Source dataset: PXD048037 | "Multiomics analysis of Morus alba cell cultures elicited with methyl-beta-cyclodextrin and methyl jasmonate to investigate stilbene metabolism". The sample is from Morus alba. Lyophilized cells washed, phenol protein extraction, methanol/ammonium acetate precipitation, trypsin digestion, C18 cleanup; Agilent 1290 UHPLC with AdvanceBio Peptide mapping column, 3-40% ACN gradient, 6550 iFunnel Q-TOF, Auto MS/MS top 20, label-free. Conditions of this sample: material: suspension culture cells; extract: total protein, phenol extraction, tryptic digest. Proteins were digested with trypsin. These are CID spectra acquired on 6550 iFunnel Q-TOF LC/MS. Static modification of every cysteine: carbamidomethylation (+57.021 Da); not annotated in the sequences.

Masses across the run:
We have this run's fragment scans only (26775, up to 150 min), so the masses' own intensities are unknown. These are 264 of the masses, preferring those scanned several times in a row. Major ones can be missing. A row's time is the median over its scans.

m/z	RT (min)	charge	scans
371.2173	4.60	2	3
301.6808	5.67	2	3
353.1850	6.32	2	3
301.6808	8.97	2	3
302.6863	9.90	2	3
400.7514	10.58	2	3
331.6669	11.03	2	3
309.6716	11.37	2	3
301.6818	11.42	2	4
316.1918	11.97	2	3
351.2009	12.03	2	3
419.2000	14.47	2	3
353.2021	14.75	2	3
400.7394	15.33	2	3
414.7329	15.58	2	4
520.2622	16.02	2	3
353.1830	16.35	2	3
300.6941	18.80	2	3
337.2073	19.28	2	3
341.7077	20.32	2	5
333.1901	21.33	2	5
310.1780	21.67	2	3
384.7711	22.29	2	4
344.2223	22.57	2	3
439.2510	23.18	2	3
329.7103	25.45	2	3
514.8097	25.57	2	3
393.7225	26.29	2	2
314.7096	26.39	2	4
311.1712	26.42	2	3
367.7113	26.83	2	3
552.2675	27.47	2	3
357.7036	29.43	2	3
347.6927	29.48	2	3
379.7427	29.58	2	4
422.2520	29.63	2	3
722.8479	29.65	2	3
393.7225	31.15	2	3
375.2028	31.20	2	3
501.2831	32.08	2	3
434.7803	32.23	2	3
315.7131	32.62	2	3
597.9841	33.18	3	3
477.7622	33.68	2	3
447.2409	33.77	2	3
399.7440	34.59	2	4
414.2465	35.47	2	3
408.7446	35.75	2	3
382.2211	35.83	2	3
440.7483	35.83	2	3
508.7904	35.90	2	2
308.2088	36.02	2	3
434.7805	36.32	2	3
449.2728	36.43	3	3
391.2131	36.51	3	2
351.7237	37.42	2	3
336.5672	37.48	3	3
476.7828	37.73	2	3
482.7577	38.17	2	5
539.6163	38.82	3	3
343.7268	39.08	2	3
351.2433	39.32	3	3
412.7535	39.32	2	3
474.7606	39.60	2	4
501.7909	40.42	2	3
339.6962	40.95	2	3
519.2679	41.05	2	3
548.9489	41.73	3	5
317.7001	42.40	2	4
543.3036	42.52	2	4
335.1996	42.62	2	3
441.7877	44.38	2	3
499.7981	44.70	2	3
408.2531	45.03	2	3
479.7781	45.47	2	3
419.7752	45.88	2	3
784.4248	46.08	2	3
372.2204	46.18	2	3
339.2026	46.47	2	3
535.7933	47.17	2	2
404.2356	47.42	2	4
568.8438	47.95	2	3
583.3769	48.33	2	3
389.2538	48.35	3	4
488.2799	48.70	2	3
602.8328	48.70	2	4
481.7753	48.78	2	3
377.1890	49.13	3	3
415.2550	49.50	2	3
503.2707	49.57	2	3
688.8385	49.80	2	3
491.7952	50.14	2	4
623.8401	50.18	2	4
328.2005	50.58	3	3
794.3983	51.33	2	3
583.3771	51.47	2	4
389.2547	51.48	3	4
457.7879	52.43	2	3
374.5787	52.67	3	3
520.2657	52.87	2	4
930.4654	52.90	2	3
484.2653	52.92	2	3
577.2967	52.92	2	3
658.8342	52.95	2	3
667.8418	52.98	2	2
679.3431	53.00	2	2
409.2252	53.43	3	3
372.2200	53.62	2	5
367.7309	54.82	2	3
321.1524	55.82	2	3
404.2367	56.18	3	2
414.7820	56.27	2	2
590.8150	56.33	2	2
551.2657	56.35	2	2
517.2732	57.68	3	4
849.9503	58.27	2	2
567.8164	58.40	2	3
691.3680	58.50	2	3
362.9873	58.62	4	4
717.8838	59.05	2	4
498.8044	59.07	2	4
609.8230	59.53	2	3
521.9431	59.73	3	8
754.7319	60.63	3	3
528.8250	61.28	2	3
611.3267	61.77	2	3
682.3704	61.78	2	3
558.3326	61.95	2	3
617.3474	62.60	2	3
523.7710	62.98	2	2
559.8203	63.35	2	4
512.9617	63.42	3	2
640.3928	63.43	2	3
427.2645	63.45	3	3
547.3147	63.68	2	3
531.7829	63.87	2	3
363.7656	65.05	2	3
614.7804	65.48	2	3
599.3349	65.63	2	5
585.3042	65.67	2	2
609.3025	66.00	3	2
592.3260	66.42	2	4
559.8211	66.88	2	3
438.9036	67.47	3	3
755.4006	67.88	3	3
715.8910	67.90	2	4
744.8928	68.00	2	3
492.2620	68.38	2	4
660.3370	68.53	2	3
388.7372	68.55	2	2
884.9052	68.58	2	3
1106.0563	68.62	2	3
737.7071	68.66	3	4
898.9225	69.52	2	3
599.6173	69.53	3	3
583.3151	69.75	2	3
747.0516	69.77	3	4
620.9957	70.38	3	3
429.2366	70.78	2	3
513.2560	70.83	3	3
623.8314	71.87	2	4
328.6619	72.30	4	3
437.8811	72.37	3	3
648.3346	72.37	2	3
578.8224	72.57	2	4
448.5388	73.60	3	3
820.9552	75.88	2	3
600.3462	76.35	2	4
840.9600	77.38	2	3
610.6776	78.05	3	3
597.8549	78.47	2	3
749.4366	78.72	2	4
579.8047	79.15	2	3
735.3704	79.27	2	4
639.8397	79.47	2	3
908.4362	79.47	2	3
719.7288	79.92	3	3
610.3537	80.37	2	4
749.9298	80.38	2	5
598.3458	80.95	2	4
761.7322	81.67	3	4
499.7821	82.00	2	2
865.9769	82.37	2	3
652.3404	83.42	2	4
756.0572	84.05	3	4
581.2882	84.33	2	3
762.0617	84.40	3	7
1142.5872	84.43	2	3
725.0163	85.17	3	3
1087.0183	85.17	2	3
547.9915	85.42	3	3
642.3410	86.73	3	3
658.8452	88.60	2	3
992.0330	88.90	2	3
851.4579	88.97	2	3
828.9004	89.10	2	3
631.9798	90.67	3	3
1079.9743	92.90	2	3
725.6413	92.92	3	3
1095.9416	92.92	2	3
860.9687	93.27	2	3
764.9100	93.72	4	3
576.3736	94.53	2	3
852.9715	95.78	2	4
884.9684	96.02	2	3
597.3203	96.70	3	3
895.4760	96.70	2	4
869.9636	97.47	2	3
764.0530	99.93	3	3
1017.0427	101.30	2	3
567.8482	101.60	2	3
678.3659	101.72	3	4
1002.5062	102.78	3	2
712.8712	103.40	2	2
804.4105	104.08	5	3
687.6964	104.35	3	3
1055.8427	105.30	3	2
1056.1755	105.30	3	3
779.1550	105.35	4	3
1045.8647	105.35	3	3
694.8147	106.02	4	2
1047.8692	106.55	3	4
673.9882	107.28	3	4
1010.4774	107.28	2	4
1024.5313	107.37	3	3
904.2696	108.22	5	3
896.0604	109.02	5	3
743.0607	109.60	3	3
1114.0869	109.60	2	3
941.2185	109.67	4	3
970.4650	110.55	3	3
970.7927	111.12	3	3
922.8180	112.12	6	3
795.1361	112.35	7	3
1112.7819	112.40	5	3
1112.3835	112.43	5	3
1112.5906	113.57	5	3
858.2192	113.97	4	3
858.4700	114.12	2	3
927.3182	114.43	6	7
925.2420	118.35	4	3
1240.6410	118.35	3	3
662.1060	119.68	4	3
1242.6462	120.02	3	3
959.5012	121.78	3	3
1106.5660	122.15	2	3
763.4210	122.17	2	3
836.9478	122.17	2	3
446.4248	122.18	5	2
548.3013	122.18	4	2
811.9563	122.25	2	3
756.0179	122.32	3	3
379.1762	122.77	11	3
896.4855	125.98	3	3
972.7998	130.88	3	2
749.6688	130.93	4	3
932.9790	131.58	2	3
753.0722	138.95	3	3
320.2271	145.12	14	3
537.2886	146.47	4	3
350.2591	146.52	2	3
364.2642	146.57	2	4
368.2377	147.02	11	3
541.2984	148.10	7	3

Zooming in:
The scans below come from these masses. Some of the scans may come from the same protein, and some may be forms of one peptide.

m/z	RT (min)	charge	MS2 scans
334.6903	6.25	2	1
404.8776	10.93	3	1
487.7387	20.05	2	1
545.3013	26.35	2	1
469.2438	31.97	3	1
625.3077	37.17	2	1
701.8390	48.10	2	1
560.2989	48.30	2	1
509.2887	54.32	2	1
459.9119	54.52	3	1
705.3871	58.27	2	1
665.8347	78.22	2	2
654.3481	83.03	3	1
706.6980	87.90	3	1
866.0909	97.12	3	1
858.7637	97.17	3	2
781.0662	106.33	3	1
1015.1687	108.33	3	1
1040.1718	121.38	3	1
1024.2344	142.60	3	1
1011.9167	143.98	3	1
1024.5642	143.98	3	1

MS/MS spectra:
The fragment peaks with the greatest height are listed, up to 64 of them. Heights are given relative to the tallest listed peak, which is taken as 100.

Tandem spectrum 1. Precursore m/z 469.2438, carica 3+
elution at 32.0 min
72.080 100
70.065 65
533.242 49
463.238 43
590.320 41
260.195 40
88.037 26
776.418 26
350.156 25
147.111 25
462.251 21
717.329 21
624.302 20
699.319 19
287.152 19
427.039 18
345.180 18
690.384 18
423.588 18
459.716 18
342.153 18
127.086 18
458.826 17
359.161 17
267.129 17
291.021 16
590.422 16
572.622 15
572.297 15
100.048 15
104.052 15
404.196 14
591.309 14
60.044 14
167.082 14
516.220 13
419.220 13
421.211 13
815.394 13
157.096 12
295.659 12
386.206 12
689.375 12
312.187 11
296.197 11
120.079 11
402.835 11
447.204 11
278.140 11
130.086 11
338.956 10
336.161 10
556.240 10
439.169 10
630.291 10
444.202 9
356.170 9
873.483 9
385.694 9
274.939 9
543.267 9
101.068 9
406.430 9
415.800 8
Peaks accounted for:
  72.080 Imm-V
  70.065 Imm-P
  533.242 b4
  463.238 prec-H2O^3+
  590.320 y5
  260.195 y2
  88.037 Imm-D
  776.418 y7
  350.156 b6-H2O^2+
  147.111 y1
  462.251 y4
  717.329 b6
  699.319 b6-H2O
  287.152 b2-NH3
  359.161 b6^2+
  267.129 b4^2+
  572.297 y5-H2O
  60.044 Imm-S
  516.220 b4-NH3
  295.659 y5^2+
  689.375 y6
  120.079 Imm-F
  130.086 y1-NH3
  630.291 b5
  873.483 y8
  543.267 y10-NH3^2+
Candidate: RFNDPSVQSDIK
Est. probability: 0.99
Close rivals: none
Source protein: a variant or close relative of Heat shock 70 kDa protein 4 (L484_026327, W9R5Z5, Morus notabilis)

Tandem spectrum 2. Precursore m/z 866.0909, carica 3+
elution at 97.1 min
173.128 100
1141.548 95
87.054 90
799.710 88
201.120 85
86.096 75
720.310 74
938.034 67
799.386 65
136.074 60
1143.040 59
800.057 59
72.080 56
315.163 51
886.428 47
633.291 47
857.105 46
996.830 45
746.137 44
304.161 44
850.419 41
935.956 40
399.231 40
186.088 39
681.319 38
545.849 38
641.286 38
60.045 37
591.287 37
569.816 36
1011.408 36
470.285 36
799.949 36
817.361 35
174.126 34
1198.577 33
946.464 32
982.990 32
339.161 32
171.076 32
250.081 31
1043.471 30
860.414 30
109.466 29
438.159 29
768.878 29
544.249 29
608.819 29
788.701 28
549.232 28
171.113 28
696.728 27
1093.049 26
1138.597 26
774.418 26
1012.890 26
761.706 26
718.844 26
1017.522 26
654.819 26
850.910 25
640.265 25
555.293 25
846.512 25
Peaks accounted for: none made
Candidate: none found

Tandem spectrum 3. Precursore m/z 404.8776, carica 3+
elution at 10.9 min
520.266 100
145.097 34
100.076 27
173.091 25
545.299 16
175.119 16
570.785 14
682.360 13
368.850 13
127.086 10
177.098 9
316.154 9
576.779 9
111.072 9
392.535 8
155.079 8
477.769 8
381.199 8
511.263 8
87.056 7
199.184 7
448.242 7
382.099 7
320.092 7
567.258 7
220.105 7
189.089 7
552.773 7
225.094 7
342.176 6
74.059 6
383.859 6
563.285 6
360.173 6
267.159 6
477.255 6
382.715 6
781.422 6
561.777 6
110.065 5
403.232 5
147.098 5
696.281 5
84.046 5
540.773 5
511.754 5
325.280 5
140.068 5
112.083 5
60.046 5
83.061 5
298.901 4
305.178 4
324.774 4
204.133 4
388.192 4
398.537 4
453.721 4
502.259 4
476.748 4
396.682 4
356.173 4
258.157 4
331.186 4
Peaks accounted for: none made
Candidate: unassigned

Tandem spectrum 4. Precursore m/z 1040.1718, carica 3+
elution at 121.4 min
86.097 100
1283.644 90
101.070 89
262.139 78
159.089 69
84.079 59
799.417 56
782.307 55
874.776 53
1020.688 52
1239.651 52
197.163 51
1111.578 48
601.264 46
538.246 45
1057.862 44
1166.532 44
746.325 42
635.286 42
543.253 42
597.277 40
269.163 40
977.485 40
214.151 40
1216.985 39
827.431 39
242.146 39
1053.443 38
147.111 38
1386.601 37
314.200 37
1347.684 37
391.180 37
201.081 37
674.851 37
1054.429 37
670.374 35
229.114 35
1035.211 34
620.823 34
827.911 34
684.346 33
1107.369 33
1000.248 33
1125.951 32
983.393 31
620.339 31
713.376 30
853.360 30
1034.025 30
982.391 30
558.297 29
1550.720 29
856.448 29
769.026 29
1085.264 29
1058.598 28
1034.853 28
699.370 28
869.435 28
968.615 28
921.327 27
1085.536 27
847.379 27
Peaks accounted for:
  86.097 Imm-L/I
  101.070 Imm-Q
  262.139 y2
  84.079 Imm-K-NH3
  799.417 b7
  782.307 y6
  1239.651 b11
  1111.578 b10
  538.246 y4
  1166.532 y10
  543.253 internal-QWLD
  827.431 b14^2+
  1053.443 y9
  147.111 y1
  391.180 y3
  670.374 b6
  983.393 y8 iso1
  620.339 b11^2+
  713.376 b12^2+
  853.360 y7
  982.391 y8
  847.379 y15^2+
Candidate: KIEDAIEQAIQWLDGNQLAEADEFEDK
Est. probability: 0.99
Close rivals: none
Source protein: a variant or close relative of Heat shock 70 kDa protein 4 (L484_026327, W9R5Z5, Morus notabilis)

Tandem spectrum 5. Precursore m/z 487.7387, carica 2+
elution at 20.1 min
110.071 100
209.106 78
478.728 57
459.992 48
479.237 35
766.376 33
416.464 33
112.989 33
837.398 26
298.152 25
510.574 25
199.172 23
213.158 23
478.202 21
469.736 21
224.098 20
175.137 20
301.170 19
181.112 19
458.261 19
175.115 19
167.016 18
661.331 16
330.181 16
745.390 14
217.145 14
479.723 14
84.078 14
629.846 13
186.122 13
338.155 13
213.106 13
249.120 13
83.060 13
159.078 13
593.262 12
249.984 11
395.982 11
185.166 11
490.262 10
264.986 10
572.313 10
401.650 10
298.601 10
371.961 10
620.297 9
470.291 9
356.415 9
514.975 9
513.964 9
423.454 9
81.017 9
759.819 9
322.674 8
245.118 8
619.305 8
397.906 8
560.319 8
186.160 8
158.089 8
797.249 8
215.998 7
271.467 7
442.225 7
Peaks accounted for:
  110.071 Imm-H
  209.106 b2
  478.728 prec-H2O^2+
  766.376 y6
  837.398 y7
  181.112 a2
  338.155 b3-H2O
  490.262 y4
  619.305 y5
  158.089 y1-NH3
Candidate: HAFEVTDR
Est. probability: 0.98
Close rivals: none
Source protein: Acyl-coenzyme A oxidase (L484_024072, W9RQ03, Morus notabilis)

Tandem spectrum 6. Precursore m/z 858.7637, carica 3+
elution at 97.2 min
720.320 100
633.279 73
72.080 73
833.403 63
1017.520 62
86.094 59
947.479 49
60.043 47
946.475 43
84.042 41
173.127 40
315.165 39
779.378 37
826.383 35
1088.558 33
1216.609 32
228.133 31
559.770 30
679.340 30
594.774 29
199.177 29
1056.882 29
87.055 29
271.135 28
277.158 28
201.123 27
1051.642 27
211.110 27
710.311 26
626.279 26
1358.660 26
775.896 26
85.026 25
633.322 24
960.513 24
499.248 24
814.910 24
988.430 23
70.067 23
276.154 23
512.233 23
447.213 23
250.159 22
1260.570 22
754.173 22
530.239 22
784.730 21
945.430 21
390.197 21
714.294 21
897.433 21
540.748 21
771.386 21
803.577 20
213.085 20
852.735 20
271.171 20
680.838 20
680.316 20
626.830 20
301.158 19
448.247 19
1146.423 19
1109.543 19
Peaks accounted for:
  720.320 y7
  633.279 y6
  72.080 Imm-V
  833.403 y8
  1017.520 y10
  86.094 Imm-L/I
  947.479 y9 iso1
  60.043 Imm-S
  946.475 y9
  173.127 a2
  315.165 b3
  826.383 b8
  1088.558 y11
  1216.609 y12
  228.133 internal-IN
  87.055 Imm-N
  201.123 b2
  710.311 b7-NH3
  1358.660 b14
  70.067 Imm-P
  276.154 y2
  512.233 internal-PDEAV
  447.213 y4
  390.197 y3
  897.433 b9
  213.085 internal-PD
Candidate: SINPDEAVAYGAAVQAAILSGEGNEK
Est. probability: 0.99
Close rivals: none
Source protein: Heat shock 70 kDa protein 4 (L484_026327, W9R5Z5, Morus notabilis)

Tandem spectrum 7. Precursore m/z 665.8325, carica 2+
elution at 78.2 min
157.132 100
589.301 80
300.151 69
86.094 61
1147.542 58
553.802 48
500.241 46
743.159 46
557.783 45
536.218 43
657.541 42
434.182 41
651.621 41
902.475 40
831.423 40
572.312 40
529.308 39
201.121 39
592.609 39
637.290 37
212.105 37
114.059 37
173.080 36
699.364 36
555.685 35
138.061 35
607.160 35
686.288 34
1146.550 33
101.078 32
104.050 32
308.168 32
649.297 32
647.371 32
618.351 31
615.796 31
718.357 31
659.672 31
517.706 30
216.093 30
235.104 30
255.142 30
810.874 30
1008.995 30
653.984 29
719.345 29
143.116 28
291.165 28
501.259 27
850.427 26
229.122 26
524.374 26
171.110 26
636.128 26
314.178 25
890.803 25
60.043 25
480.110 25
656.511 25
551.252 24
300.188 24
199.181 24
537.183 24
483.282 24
Peaks accounted for:
  157.132 a2
  589.301 y4
  300.151 b3
  86.094 Imm-L/I
  500.241 b5
  902.475 y7
  831.423 y6
  1146.550 y9
  718.357 y5
Candidate: AIDEAIEWLDR
Est. probability: 0.99
Close rivals: none
Source protein: a variant or close relative of Heat shock 70 kDa protein 4 (L484_026327, W9R5Z5, Morus notabilis)

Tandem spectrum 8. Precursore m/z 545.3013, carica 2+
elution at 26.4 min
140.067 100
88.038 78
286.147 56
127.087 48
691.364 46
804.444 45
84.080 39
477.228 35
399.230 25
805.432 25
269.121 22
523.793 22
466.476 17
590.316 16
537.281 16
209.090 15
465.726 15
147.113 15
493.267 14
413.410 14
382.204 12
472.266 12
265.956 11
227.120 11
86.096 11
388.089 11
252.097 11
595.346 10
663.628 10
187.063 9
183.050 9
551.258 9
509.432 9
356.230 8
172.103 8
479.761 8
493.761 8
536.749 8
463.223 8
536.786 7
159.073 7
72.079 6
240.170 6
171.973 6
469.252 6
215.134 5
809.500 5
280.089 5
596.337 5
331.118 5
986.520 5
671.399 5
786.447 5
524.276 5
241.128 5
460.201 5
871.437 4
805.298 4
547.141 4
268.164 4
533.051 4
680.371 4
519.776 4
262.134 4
Peaks accounted for:
  88.038 Imm-D
  286.147 b2
  691.364 y6
  804.444 y7
  84.080 Imm-K-NH3
  477.228 y4
  399.230 b3
  269.121 b2-NH3
  590.316 y5
  147.113 y1
  382.204 b3-NH3
  86.096 Imm-L/I
  595.346 b5-H2O
  479.761 y8-NH3^2+
  536.786 prec-NH3^2+
  596.337 b5-NH3
  786.447 y7-H2O
  460.201 y4-NH3
Candidate: NK(+43.01)ITITNDK
Est. probability: 0.90
Close rivals: none
Source protein: Heat shock 70 kDa protein 4 (L484_026327, W9R5Z5, Morus notabilis)

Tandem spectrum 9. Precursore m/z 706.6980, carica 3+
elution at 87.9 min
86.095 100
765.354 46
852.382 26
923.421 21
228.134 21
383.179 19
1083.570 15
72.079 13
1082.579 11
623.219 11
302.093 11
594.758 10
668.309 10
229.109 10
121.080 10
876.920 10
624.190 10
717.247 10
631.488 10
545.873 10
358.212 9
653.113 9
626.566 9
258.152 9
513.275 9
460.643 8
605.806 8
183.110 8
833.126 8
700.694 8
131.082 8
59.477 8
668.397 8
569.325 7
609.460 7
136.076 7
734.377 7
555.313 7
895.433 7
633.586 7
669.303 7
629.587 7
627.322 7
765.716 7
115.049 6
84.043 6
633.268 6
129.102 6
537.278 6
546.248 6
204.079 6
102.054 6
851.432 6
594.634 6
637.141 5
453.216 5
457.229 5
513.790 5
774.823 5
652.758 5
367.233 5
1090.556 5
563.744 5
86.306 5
Peaks accounted for: none made
Candidate: no reliable match

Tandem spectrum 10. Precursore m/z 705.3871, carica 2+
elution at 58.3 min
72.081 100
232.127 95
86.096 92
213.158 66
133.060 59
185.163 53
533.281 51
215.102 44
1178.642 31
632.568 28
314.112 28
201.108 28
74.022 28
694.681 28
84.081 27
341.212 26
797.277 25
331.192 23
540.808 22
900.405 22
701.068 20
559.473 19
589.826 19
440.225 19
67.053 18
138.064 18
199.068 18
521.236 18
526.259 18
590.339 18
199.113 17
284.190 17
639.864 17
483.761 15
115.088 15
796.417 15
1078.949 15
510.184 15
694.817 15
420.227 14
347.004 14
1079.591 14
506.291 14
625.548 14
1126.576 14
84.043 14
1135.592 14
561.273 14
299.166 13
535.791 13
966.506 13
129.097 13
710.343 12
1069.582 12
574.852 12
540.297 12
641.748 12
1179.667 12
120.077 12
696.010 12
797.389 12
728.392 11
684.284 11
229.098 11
Peaks accounted for:
  72.081 Imm-V
  232.127 y2
  86.096 Imm-L/I
  213.158 b2
  133.060 y1
  185.163 a2
  215.102 y2-NH3
  1178.642 b12
  84.081 Imm-K-NH3
  341.212 b4
  331.192 y3
  589.826 b12^2+
  284.190 b3
  483.761 b10^2+
  1079.591 b11
  1126.576 y11
  966.506 b10
  1069.582 y10
  540.297 b11^2+
  229.098 internal-PM
Candidate: VIAGPGDKPMIVVN
Est. probability: 0.90
Close rivals: none
Source protein: Heat shock 70 kDa protein 4 (L484_026327, W9R5Z5, Morus notabilis)

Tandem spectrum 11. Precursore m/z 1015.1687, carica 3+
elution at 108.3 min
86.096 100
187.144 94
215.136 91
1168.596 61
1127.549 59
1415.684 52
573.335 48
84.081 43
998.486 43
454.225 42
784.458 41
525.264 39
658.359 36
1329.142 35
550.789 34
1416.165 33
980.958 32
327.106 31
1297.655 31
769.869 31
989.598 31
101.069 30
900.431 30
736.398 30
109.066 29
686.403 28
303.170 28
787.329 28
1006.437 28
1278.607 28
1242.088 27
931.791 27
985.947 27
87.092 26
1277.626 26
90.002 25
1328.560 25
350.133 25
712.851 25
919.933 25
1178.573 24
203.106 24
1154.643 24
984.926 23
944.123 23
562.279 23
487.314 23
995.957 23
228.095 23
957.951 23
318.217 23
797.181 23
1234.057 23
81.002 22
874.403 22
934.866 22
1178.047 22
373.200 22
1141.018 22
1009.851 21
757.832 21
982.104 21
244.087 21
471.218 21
Peaks accounted for:
  86.096 Imm-L/I
  187.144 a2
  215.136 b2
  1168.596 y10
  1127.549 y19^2+
  573.335 y5
  998.486 y8
  1297.655 y11
  736.398 y6
  1242.088 y21^2+
  1277.626 y22^2+
  350.133 internal-YEG
  874.403 b9-NH3
Candidate: TLSSTAQTTIEIDSLYEGIDFYSPITR, carrying a sodium ion in place of a proton (+21.982 Da) at an undetermined site
Est. probability: 0.40
Close rivals: another sequence or form [0.60]
Source protein: a variant or close relative of Heat shock 70 kDa protein 4 (L484_026327, W9R5Z5, Morus notabilis), if the peptide is right

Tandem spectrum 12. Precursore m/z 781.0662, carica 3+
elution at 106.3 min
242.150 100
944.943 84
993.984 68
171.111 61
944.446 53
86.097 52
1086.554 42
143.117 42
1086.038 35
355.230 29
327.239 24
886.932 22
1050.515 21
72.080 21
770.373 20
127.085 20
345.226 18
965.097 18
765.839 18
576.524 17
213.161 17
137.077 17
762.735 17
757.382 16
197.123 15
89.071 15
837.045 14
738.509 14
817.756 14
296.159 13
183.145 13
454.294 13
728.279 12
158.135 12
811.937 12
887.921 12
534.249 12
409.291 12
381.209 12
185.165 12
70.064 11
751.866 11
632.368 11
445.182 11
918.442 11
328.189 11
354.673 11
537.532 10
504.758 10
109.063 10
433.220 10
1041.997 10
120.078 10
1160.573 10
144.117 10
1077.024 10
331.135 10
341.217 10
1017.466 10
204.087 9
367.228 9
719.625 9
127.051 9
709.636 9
Peaks accounted for:
  242.150 b3
  944.943 y16^2+ iso1
  993.984 y17^2+
  171.111 b2
  944.446 y16^2+
  86.097 Imm-L/I
  143.117 a2
  1086.038 y19^2+
  355.230 b4
  327.239 a4
  886.932 y15^2+
  1050.515 y18^2+
  72.080 Imm-V
  345.226 y3
  213.161 internal-LV
  757.382 y20^3+
  454.294 b5
  185.165 internal-LV-CO
  632.368 y6
  1041.997 y18-NH3^2+
  120.078 Imm-F
  1077.024 y19-H2O^2+
Candidate: AVALVDSFNYTDHYLSSILGR
Est. probability: 0.90
Close rivals: none
Source protein: Acyl-coenzyme A oxidase (L484_024072, W9RQ03, Morus notabilis)

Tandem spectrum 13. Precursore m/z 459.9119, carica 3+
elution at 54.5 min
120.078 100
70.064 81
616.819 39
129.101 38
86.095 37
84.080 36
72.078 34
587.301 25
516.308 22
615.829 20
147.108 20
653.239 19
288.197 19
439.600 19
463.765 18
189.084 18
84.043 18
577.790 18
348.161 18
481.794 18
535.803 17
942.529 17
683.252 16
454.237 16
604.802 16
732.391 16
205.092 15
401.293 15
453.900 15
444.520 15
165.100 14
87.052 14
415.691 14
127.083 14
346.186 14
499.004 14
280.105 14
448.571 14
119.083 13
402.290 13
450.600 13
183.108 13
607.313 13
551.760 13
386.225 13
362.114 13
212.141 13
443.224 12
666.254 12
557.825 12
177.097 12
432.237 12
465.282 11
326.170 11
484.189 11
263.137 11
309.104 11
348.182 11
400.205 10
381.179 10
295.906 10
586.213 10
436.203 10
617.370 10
Peaks accounted for:
  120.078 Imm-F
  70.064 Imm-P
  86.095 Imm-L/I
  84.080 Imm-K-NH3
  516.308 y4
  615.829 y10^2+
  535.803 y9^2+
  942.529 y8
  454.237 prec-NH3^3+
  732.391 y6
  401.293 y3
  453.900 prec-H2O^3+
  607.313 y10-NH3^2+
  326.170 internal-PLD
  381.179 b6^2+
  436.203 b3
  617.370 y5
Candidate: FCKPLDTDLIR
Est. probability: 0.99
Close rivals: none
Source protein: 1-deoxy-D-xylulose-5-phosphate synthase (DXS, A0A1D8KVV2, Morus alba)

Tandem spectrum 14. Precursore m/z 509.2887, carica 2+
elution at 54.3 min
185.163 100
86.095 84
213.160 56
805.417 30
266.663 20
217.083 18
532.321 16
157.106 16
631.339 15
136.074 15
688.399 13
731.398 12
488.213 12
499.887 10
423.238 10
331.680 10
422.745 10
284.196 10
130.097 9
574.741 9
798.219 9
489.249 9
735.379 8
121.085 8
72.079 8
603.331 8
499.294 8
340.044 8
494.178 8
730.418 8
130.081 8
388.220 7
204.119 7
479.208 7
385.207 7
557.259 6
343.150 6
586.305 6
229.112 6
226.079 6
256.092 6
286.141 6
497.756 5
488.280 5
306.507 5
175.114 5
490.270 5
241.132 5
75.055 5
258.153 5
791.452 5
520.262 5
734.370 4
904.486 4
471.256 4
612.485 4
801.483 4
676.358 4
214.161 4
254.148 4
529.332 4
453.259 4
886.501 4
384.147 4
Peaks accounted for:
  185.163 a2
  86.095 Imm-L/I
  213.160 b2
  805.417 y7
  266.663 y4^2+
  532.321 y4
  157.106 y1-H2O
  284.196 b3
  72.079 Imm-V
  258.153 y4-NH3^2+
  904.486 y8
  214.161 b2 iso1
Candidate: LVASDPIFR
Est. probability: 0.95
Close rivals: none
Source protein: Acyl-coenzyme A oxidase (L484_024072, W9RQ03, Morus notabilis)

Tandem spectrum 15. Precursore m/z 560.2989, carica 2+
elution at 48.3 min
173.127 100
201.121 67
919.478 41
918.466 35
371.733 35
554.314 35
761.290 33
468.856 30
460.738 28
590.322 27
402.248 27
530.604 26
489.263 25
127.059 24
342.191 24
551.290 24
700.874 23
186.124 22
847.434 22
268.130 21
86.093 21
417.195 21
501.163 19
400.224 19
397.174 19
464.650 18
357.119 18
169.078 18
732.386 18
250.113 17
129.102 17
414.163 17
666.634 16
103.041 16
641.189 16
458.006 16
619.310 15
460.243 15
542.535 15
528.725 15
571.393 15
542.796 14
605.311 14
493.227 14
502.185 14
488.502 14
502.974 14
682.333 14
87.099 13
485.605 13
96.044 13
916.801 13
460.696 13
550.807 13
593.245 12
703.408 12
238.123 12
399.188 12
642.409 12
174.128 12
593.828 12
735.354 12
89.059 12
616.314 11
Peaks accounted for:
  173.127 a2
  201.121 b2
  919.478 y9
  590.322 y6
  402.248 y4
  551.290 prec-H2O^2+
  417.195 b4
  460.243 y9^2+
  703.408 y7
  399.188 b4-H2O
Candidate: SLSELSTGLGR
Est. probability: 0.90
Close rivals: none
Source protein: Alkaline/neutral invertase (L484_006844, W9R899, Morus notabilis)

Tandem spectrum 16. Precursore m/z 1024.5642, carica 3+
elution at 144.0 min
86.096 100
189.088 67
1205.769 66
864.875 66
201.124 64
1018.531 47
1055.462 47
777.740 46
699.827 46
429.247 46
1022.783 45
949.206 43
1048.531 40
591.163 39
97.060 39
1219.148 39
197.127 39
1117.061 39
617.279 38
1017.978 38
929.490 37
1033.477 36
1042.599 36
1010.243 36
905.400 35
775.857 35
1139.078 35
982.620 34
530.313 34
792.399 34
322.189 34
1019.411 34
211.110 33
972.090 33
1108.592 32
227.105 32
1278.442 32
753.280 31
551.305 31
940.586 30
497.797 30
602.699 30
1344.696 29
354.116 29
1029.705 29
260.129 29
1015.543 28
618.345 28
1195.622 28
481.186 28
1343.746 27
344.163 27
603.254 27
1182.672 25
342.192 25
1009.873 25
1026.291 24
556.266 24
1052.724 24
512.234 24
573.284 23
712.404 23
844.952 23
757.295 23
Peaks accounted for:
  86.096 Imm-L/I
  1042.599 y10
  1139.078 y22^2+
  211.110 b2-NH3
  1195.622 y23^2+
  1343.746 y13
Candidate: VQDLLLLDVTPLSLGLETAGGVMTVLIPR and a calcium ion in place of two protons (+37.947 Da), position not fixed by the fragments
Est. probability: 0.25
Close rivals: VQDLLLLDVTPLSLGIETAGGVMTVLIPR with a calcium ion in place of two protons (+37.947 Da); the site is not settled [0.10]; another sequence or form [0.65]
Mass alone cannot separate the I and L versions.
Source protein: a variant or close relative of Heat shock 70 kDa protein 4 (L484_026327, W9R5Z5, Morus notabilis), if the peptide is right

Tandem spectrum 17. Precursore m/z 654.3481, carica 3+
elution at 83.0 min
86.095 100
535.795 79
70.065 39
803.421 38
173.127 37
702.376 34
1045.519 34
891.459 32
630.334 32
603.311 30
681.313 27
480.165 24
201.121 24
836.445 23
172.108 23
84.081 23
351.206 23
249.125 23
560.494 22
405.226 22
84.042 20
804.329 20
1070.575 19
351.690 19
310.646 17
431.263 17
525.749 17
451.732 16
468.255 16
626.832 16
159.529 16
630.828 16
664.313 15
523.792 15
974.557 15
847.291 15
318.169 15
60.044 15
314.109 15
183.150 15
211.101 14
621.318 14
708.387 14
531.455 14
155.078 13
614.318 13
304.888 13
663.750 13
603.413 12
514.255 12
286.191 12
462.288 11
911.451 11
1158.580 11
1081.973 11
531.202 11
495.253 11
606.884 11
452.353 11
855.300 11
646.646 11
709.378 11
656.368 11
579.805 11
Peaks accounted for:
  86.095 Imm-L/I
  535.795 y11^2+
  70.065 Imm-P
  803.421 y8
  173.127 a2
  702.376 y7
  1045.519 b10
  891.459 b8
  630.334 b12^2+
  603.311 y6
  681.313 b6
  201.121 b2
  84.081 Imm-K-NH3
  1070.575 y11
  351.690 y7^2+
  431.263 y4
  60.044 a1
  621.318 b12-H2O^2+
  708.387 b14^2+
  514.255 b10-H2O^2+
  579.805 b11^2+
Candidate: SLDDHLPLPGITVGDIGNK
Est. probability: 0.99
Close rivals: none
Source protein: Acyl-coenzyme A oxidase (L484_024072, W9RQ03, Morus notabilis)

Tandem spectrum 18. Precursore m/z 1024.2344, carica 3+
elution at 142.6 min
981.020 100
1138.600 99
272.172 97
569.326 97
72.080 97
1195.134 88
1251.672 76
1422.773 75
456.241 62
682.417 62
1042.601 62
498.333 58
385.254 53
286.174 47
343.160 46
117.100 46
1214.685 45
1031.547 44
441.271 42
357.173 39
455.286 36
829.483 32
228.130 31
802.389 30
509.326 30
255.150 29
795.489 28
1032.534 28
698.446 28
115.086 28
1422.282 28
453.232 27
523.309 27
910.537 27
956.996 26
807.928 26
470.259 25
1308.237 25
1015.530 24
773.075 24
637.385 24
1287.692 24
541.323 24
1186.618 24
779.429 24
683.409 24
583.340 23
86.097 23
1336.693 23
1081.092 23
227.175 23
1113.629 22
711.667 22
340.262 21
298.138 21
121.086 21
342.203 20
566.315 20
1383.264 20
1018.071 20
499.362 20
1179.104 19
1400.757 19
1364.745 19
Peaks accounted for:
  981.020 y19^2+
  1138.600 y22^2+
  272.172 y2
  569.326 b5
  72.080 Imm-V
  1195.134 y23^2+
  1251.672 y24^2+
  1422.773 y27^2+ iso1
  456.241 b4
  682.417 b6
  1042.601 y10
  498.333 y4
  385.254 y3
  343.160 b3
  1214.685 y12
  1031.547 y20^2+
  441.271 internal-LLDV
  357.173 internal-QDL
  455.286 internal-DLLL
  829.483 y7
  228.130 b2
  255.150 y2-NH3
  795.489 b7
  698.446 y6
  1422.282 y27^2+
  910.537 b8
  470.259 internal-QDLL
  1308.237 y25^2+
  1186.618 y23-NH3^2+
  86.097 Imm-L/I
  1081.092 y21^2+
  227.175 internal-LL
  1113.629 y11
  342.203 internal-DLL
  1364.745 y26^2+
Candidate: VQDLLLLDVTPLSQGLETAGGVMTVLIPR + a sodium ion in place of a proton (+21.982 Da) (site open)
Est. probability: 0.90
Close rivals: none
Source protein: a variant or close relative of Heat shock 70 kDa protein 4 (L484_026327, W9R5Z5, Morus notabilis)

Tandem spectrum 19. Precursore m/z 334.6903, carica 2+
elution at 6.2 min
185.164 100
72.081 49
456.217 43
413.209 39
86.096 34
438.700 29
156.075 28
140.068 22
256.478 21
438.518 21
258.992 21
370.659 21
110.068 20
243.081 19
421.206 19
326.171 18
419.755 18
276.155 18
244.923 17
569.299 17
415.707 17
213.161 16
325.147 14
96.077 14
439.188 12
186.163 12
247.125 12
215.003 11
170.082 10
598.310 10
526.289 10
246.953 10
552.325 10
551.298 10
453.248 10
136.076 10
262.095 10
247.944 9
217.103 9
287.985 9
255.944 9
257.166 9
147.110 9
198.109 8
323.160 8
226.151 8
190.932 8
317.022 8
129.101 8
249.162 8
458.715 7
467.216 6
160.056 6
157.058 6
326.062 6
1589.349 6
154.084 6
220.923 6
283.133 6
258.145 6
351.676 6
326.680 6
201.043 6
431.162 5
Peaks accounted for: none made
Candidate: not identified

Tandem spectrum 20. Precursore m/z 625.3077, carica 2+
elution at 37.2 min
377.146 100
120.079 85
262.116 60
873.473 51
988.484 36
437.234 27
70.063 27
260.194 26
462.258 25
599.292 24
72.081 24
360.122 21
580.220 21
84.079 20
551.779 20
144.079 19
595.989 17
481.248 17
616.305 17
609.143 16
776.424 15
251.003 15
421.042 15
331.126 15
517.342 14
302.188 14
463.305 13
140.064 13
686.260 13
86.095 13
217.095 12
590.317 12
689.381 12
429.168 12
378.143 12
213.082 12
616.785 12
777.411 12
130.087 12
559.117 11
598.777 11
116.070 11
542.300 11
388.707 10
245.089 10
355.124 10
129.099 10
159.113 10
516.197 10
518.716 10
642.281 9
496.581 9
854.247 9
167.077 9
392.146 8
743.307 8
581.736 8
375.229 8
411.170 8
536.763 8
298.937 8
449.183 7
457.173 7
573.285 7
Against scan 1, the neutral mass is about 156.11 Da lighter. Recurring here: that scan's y2, y4, y5, y6, y7 and y8.
Peaks accounted for:
  377.146 b3
  120.079 Imm-F
  262.116 b2
  873.473 y8
  988.484 y9
  437.234 y8^2+
  70.063 Imm-P
  260.194 y2
  462.258 y4
  72.081 Imm-V
  360.122 b3-NH3
  551.779 y10^2+
  616.305 prec-H2O^2+
  776.424 y7
  331.126 internal-QSD
  86.095 Imm-L/I
  590.317 y5
  689.381 y6
  616.785 prec-NH3^2+
  130.087 y1-NH3
  388.707 y7^2+
  245.089 b2-NH3
  642.281 b6-H2O
  375.229 y3
  457.173 b4-NH3
  573.285 y5-NH3
Candidate: FNDPSVQSDIK
Est. probability: 0.99
Close rivals: none
Source protein: a variant or close relative of Heat shock 70 kDa protein 4 (L484_026327, W9R5Z5, Morus notabilis)

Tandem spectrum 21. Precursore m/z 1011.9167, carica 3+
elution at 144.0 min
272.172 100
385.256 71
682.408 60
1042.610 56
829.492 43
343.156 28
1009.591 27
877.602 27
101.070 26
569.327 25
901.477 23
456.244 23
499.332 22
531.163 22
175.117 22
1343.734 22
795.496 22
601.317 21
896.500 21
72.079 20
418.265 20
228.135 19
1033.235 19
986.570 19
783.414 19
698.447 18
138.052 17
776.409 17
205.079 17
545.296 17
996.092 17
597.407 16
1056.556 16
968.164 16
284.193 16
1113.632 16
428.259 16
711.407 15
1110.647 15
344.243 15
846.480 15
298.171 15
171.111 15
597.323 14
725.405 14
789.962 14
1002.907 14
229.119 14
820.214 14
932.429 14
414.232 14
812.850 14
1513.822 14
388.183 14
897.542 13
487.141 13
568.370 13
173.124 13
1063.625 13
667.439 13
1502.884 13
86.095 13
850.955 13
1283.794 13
Peaks accounted for:
  272.172 y2
  385.256 y3
  682.408 b6
  1042.610 y10
  829.492 y7
  343.156 b3
  1009.591 b9
  101.070 Imm-Q
  569.327 b5
  456.244 b4
  175.117 y1
  1343.734 y13
  795.496 b7
  72.079 Imm-V
  228.135 b2
  698.447 y6
  597.407 y5
  1113.632 y11
  1110.647 b10
  171.111 internal-LG
  229.119 internal-DL
  1513.822 y15
  1502.884 b14-H2O
  86.095 Imm-L/I
Candidate: VQDLLLLDVTPLSLGIETAGGVMTVLIPR
Est. probability: 0.50
Close rivals: VQDLLLLDVTPLSLGLETAGGVMTVLIPR [0.50]
Mass alone cannot separate the I and L versions.
Source protein: a variant or close relative of Heat shock 70 kDa protein 4 (L484_026327, W9R5Z5, Morus notabilis)

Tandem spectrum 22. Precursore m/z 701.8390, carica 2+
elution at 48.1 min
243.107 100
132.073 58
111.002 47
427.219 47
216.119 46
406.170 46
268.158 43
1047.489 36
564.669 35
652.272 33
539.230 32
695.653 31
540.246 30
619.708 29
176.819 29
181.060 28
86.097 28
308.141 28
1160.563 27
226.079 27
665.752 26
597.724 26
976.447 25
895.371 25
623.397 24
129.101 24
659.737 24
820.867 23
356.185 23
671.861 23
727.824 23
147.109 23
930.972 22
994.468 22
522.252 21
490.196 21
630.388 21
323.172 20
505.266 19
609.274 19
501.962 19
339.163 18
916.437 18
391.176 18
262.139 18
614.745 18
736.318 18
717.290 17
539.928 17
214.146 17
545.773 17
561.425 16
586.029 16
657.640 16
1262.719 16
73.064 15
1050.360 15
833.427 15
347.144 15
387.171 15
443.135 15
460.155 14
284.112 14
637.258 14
Peaks accounted for:
  243.107 b2
  1047.489 y9
  86.097 Imm-L/I
  1160.563 y10
  226.079 b2-NH3
  976.447 y8
  129.101 y1-H2O
  994.468 b9-H2O
  339.163 b3-NH3
  391.176 y3
  262.139 y2
Candidate: NQLAEVDELEDK
Est. probability: 0.90
Close rivals: none
Source protein: a variant or close relative of Heat shock 70 kDa protein 4 (L484_026327, W9R5Z5, Morus notabilis)

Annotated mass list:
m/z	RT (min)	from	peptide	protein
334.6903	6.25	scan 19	unlabelled	-
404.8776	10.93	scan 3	unlabelled	-
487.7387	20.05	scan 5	HAFEVTDR	Acyl-coenzyme A oxidase (W9RQ03)
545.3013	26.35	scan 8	NK(+43.01)ITITNDK	Heat shock 70 kDa protein 4 (W9R5Z5)
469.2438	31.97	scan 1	RFNDPSVQSDIK	a variant or close relative of Heat shock 70 kDa protein 4 (W9R5Z5)
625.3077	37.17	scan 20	FNDPSVQSDIK	a variant or close relative of Heat shock 70 kDa protein 4 (W9R5Z5)
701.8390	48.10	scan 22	NQLAEVDELEDK	a variant or close relative of Heat shock 70 kDa protein 4 (W9R5Z5)
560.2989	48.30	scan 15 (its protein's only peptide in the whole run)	SLSELSTGLGR	Alkaline/neutral invertase (W9R899) (rests on one peptide)
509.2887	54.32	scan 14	LVASDPIFR	Acyl-coenzyme A oxidase (W9RQ03)
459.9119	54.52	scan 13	FCKPLDTDLIR	DXS
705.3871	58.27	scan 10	VIAGPGDKPMIVVN	Heat shock 70 kDa protein 4 (W9R5Z5)
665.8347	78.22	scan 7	AIDEAIEWLDR	a variant or close relative of Heat shock 70 kDa protein 4 (W9R5Z5)
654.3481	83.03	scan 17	SLDDHLPLPGITVGDIGNK	Acyl-coenzyme A oxidase (W9RQ03)
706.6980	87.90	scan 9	unlabelled	-
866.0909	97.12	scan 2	unlabelled	-
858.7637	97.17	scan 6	SINPDEAVAYGAAVQAAILSGEGNEK	Heat shock 70 kDa protein 4 (W9R5Z5)
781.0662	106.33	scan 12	AVALVDSFNYTDHYLSSILGR	Acyl-coenzyme A oxidase (W9RQ03)
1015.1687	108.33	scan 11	TLSSTAQTTIEIDSLYEGIDFYSPITR plus a sodium ion in place of a proton (+21.982 Da), site not determined (only a guess)	a variant or close relative of Heat shock 70 kDa protein 4 (W9R5Z5), if the peptide is right
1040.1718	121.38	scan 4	KIEDAIEQAIQWLDGNQLAEADEFEDK	a variant or close relative of Heat shock 70 kDa protein 4 (W9R5Z5)
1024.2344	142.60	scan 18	VQDLLLLDVTPLSQGLETAGGVMTVLIPR with a sodium ion in place of a proton (+21.982 Da); the site is not settled	a variant or close relative of Heat shock 70 kDa protein 4 (W9R5Z5)
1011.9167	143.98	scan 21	VQDLLLLDVTPLSLGIETAGGVMTVLIPR (I or L uncertain)	a variant or close relative of Heat shock 70 kDa protein 4 (W9R5Z5)
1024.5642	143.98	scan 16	VQDLLLLDVTPLSLGLETAGGVMTVLIPR with a calcium ion in place of two protons (+37.947 Da) (unlocalised) (only a guess)	a variant or close relative of Heat shock 70 kDa protein 4 (W9R5Z5), if the peptide is right

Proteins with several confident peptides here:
- Scans 1, 4, 6, 7, 8, 10, 18, 20, 21 and 22: 10 peptides of Heat shock 70 kDa protein 4 (L484_026327, W9R5Z5, Morus notabilis) or of its close relatives. Scans 11 and 16 may belong here too.
- Scans 5, 12, 14 and 17: 4 peptides of Acyl-coenzyme A oxidase (L484_024072, W9RQ03, Morus notabilis). These scans cover residues 30-37, 41-49, 211-229 and 601-621 of its 665 residues.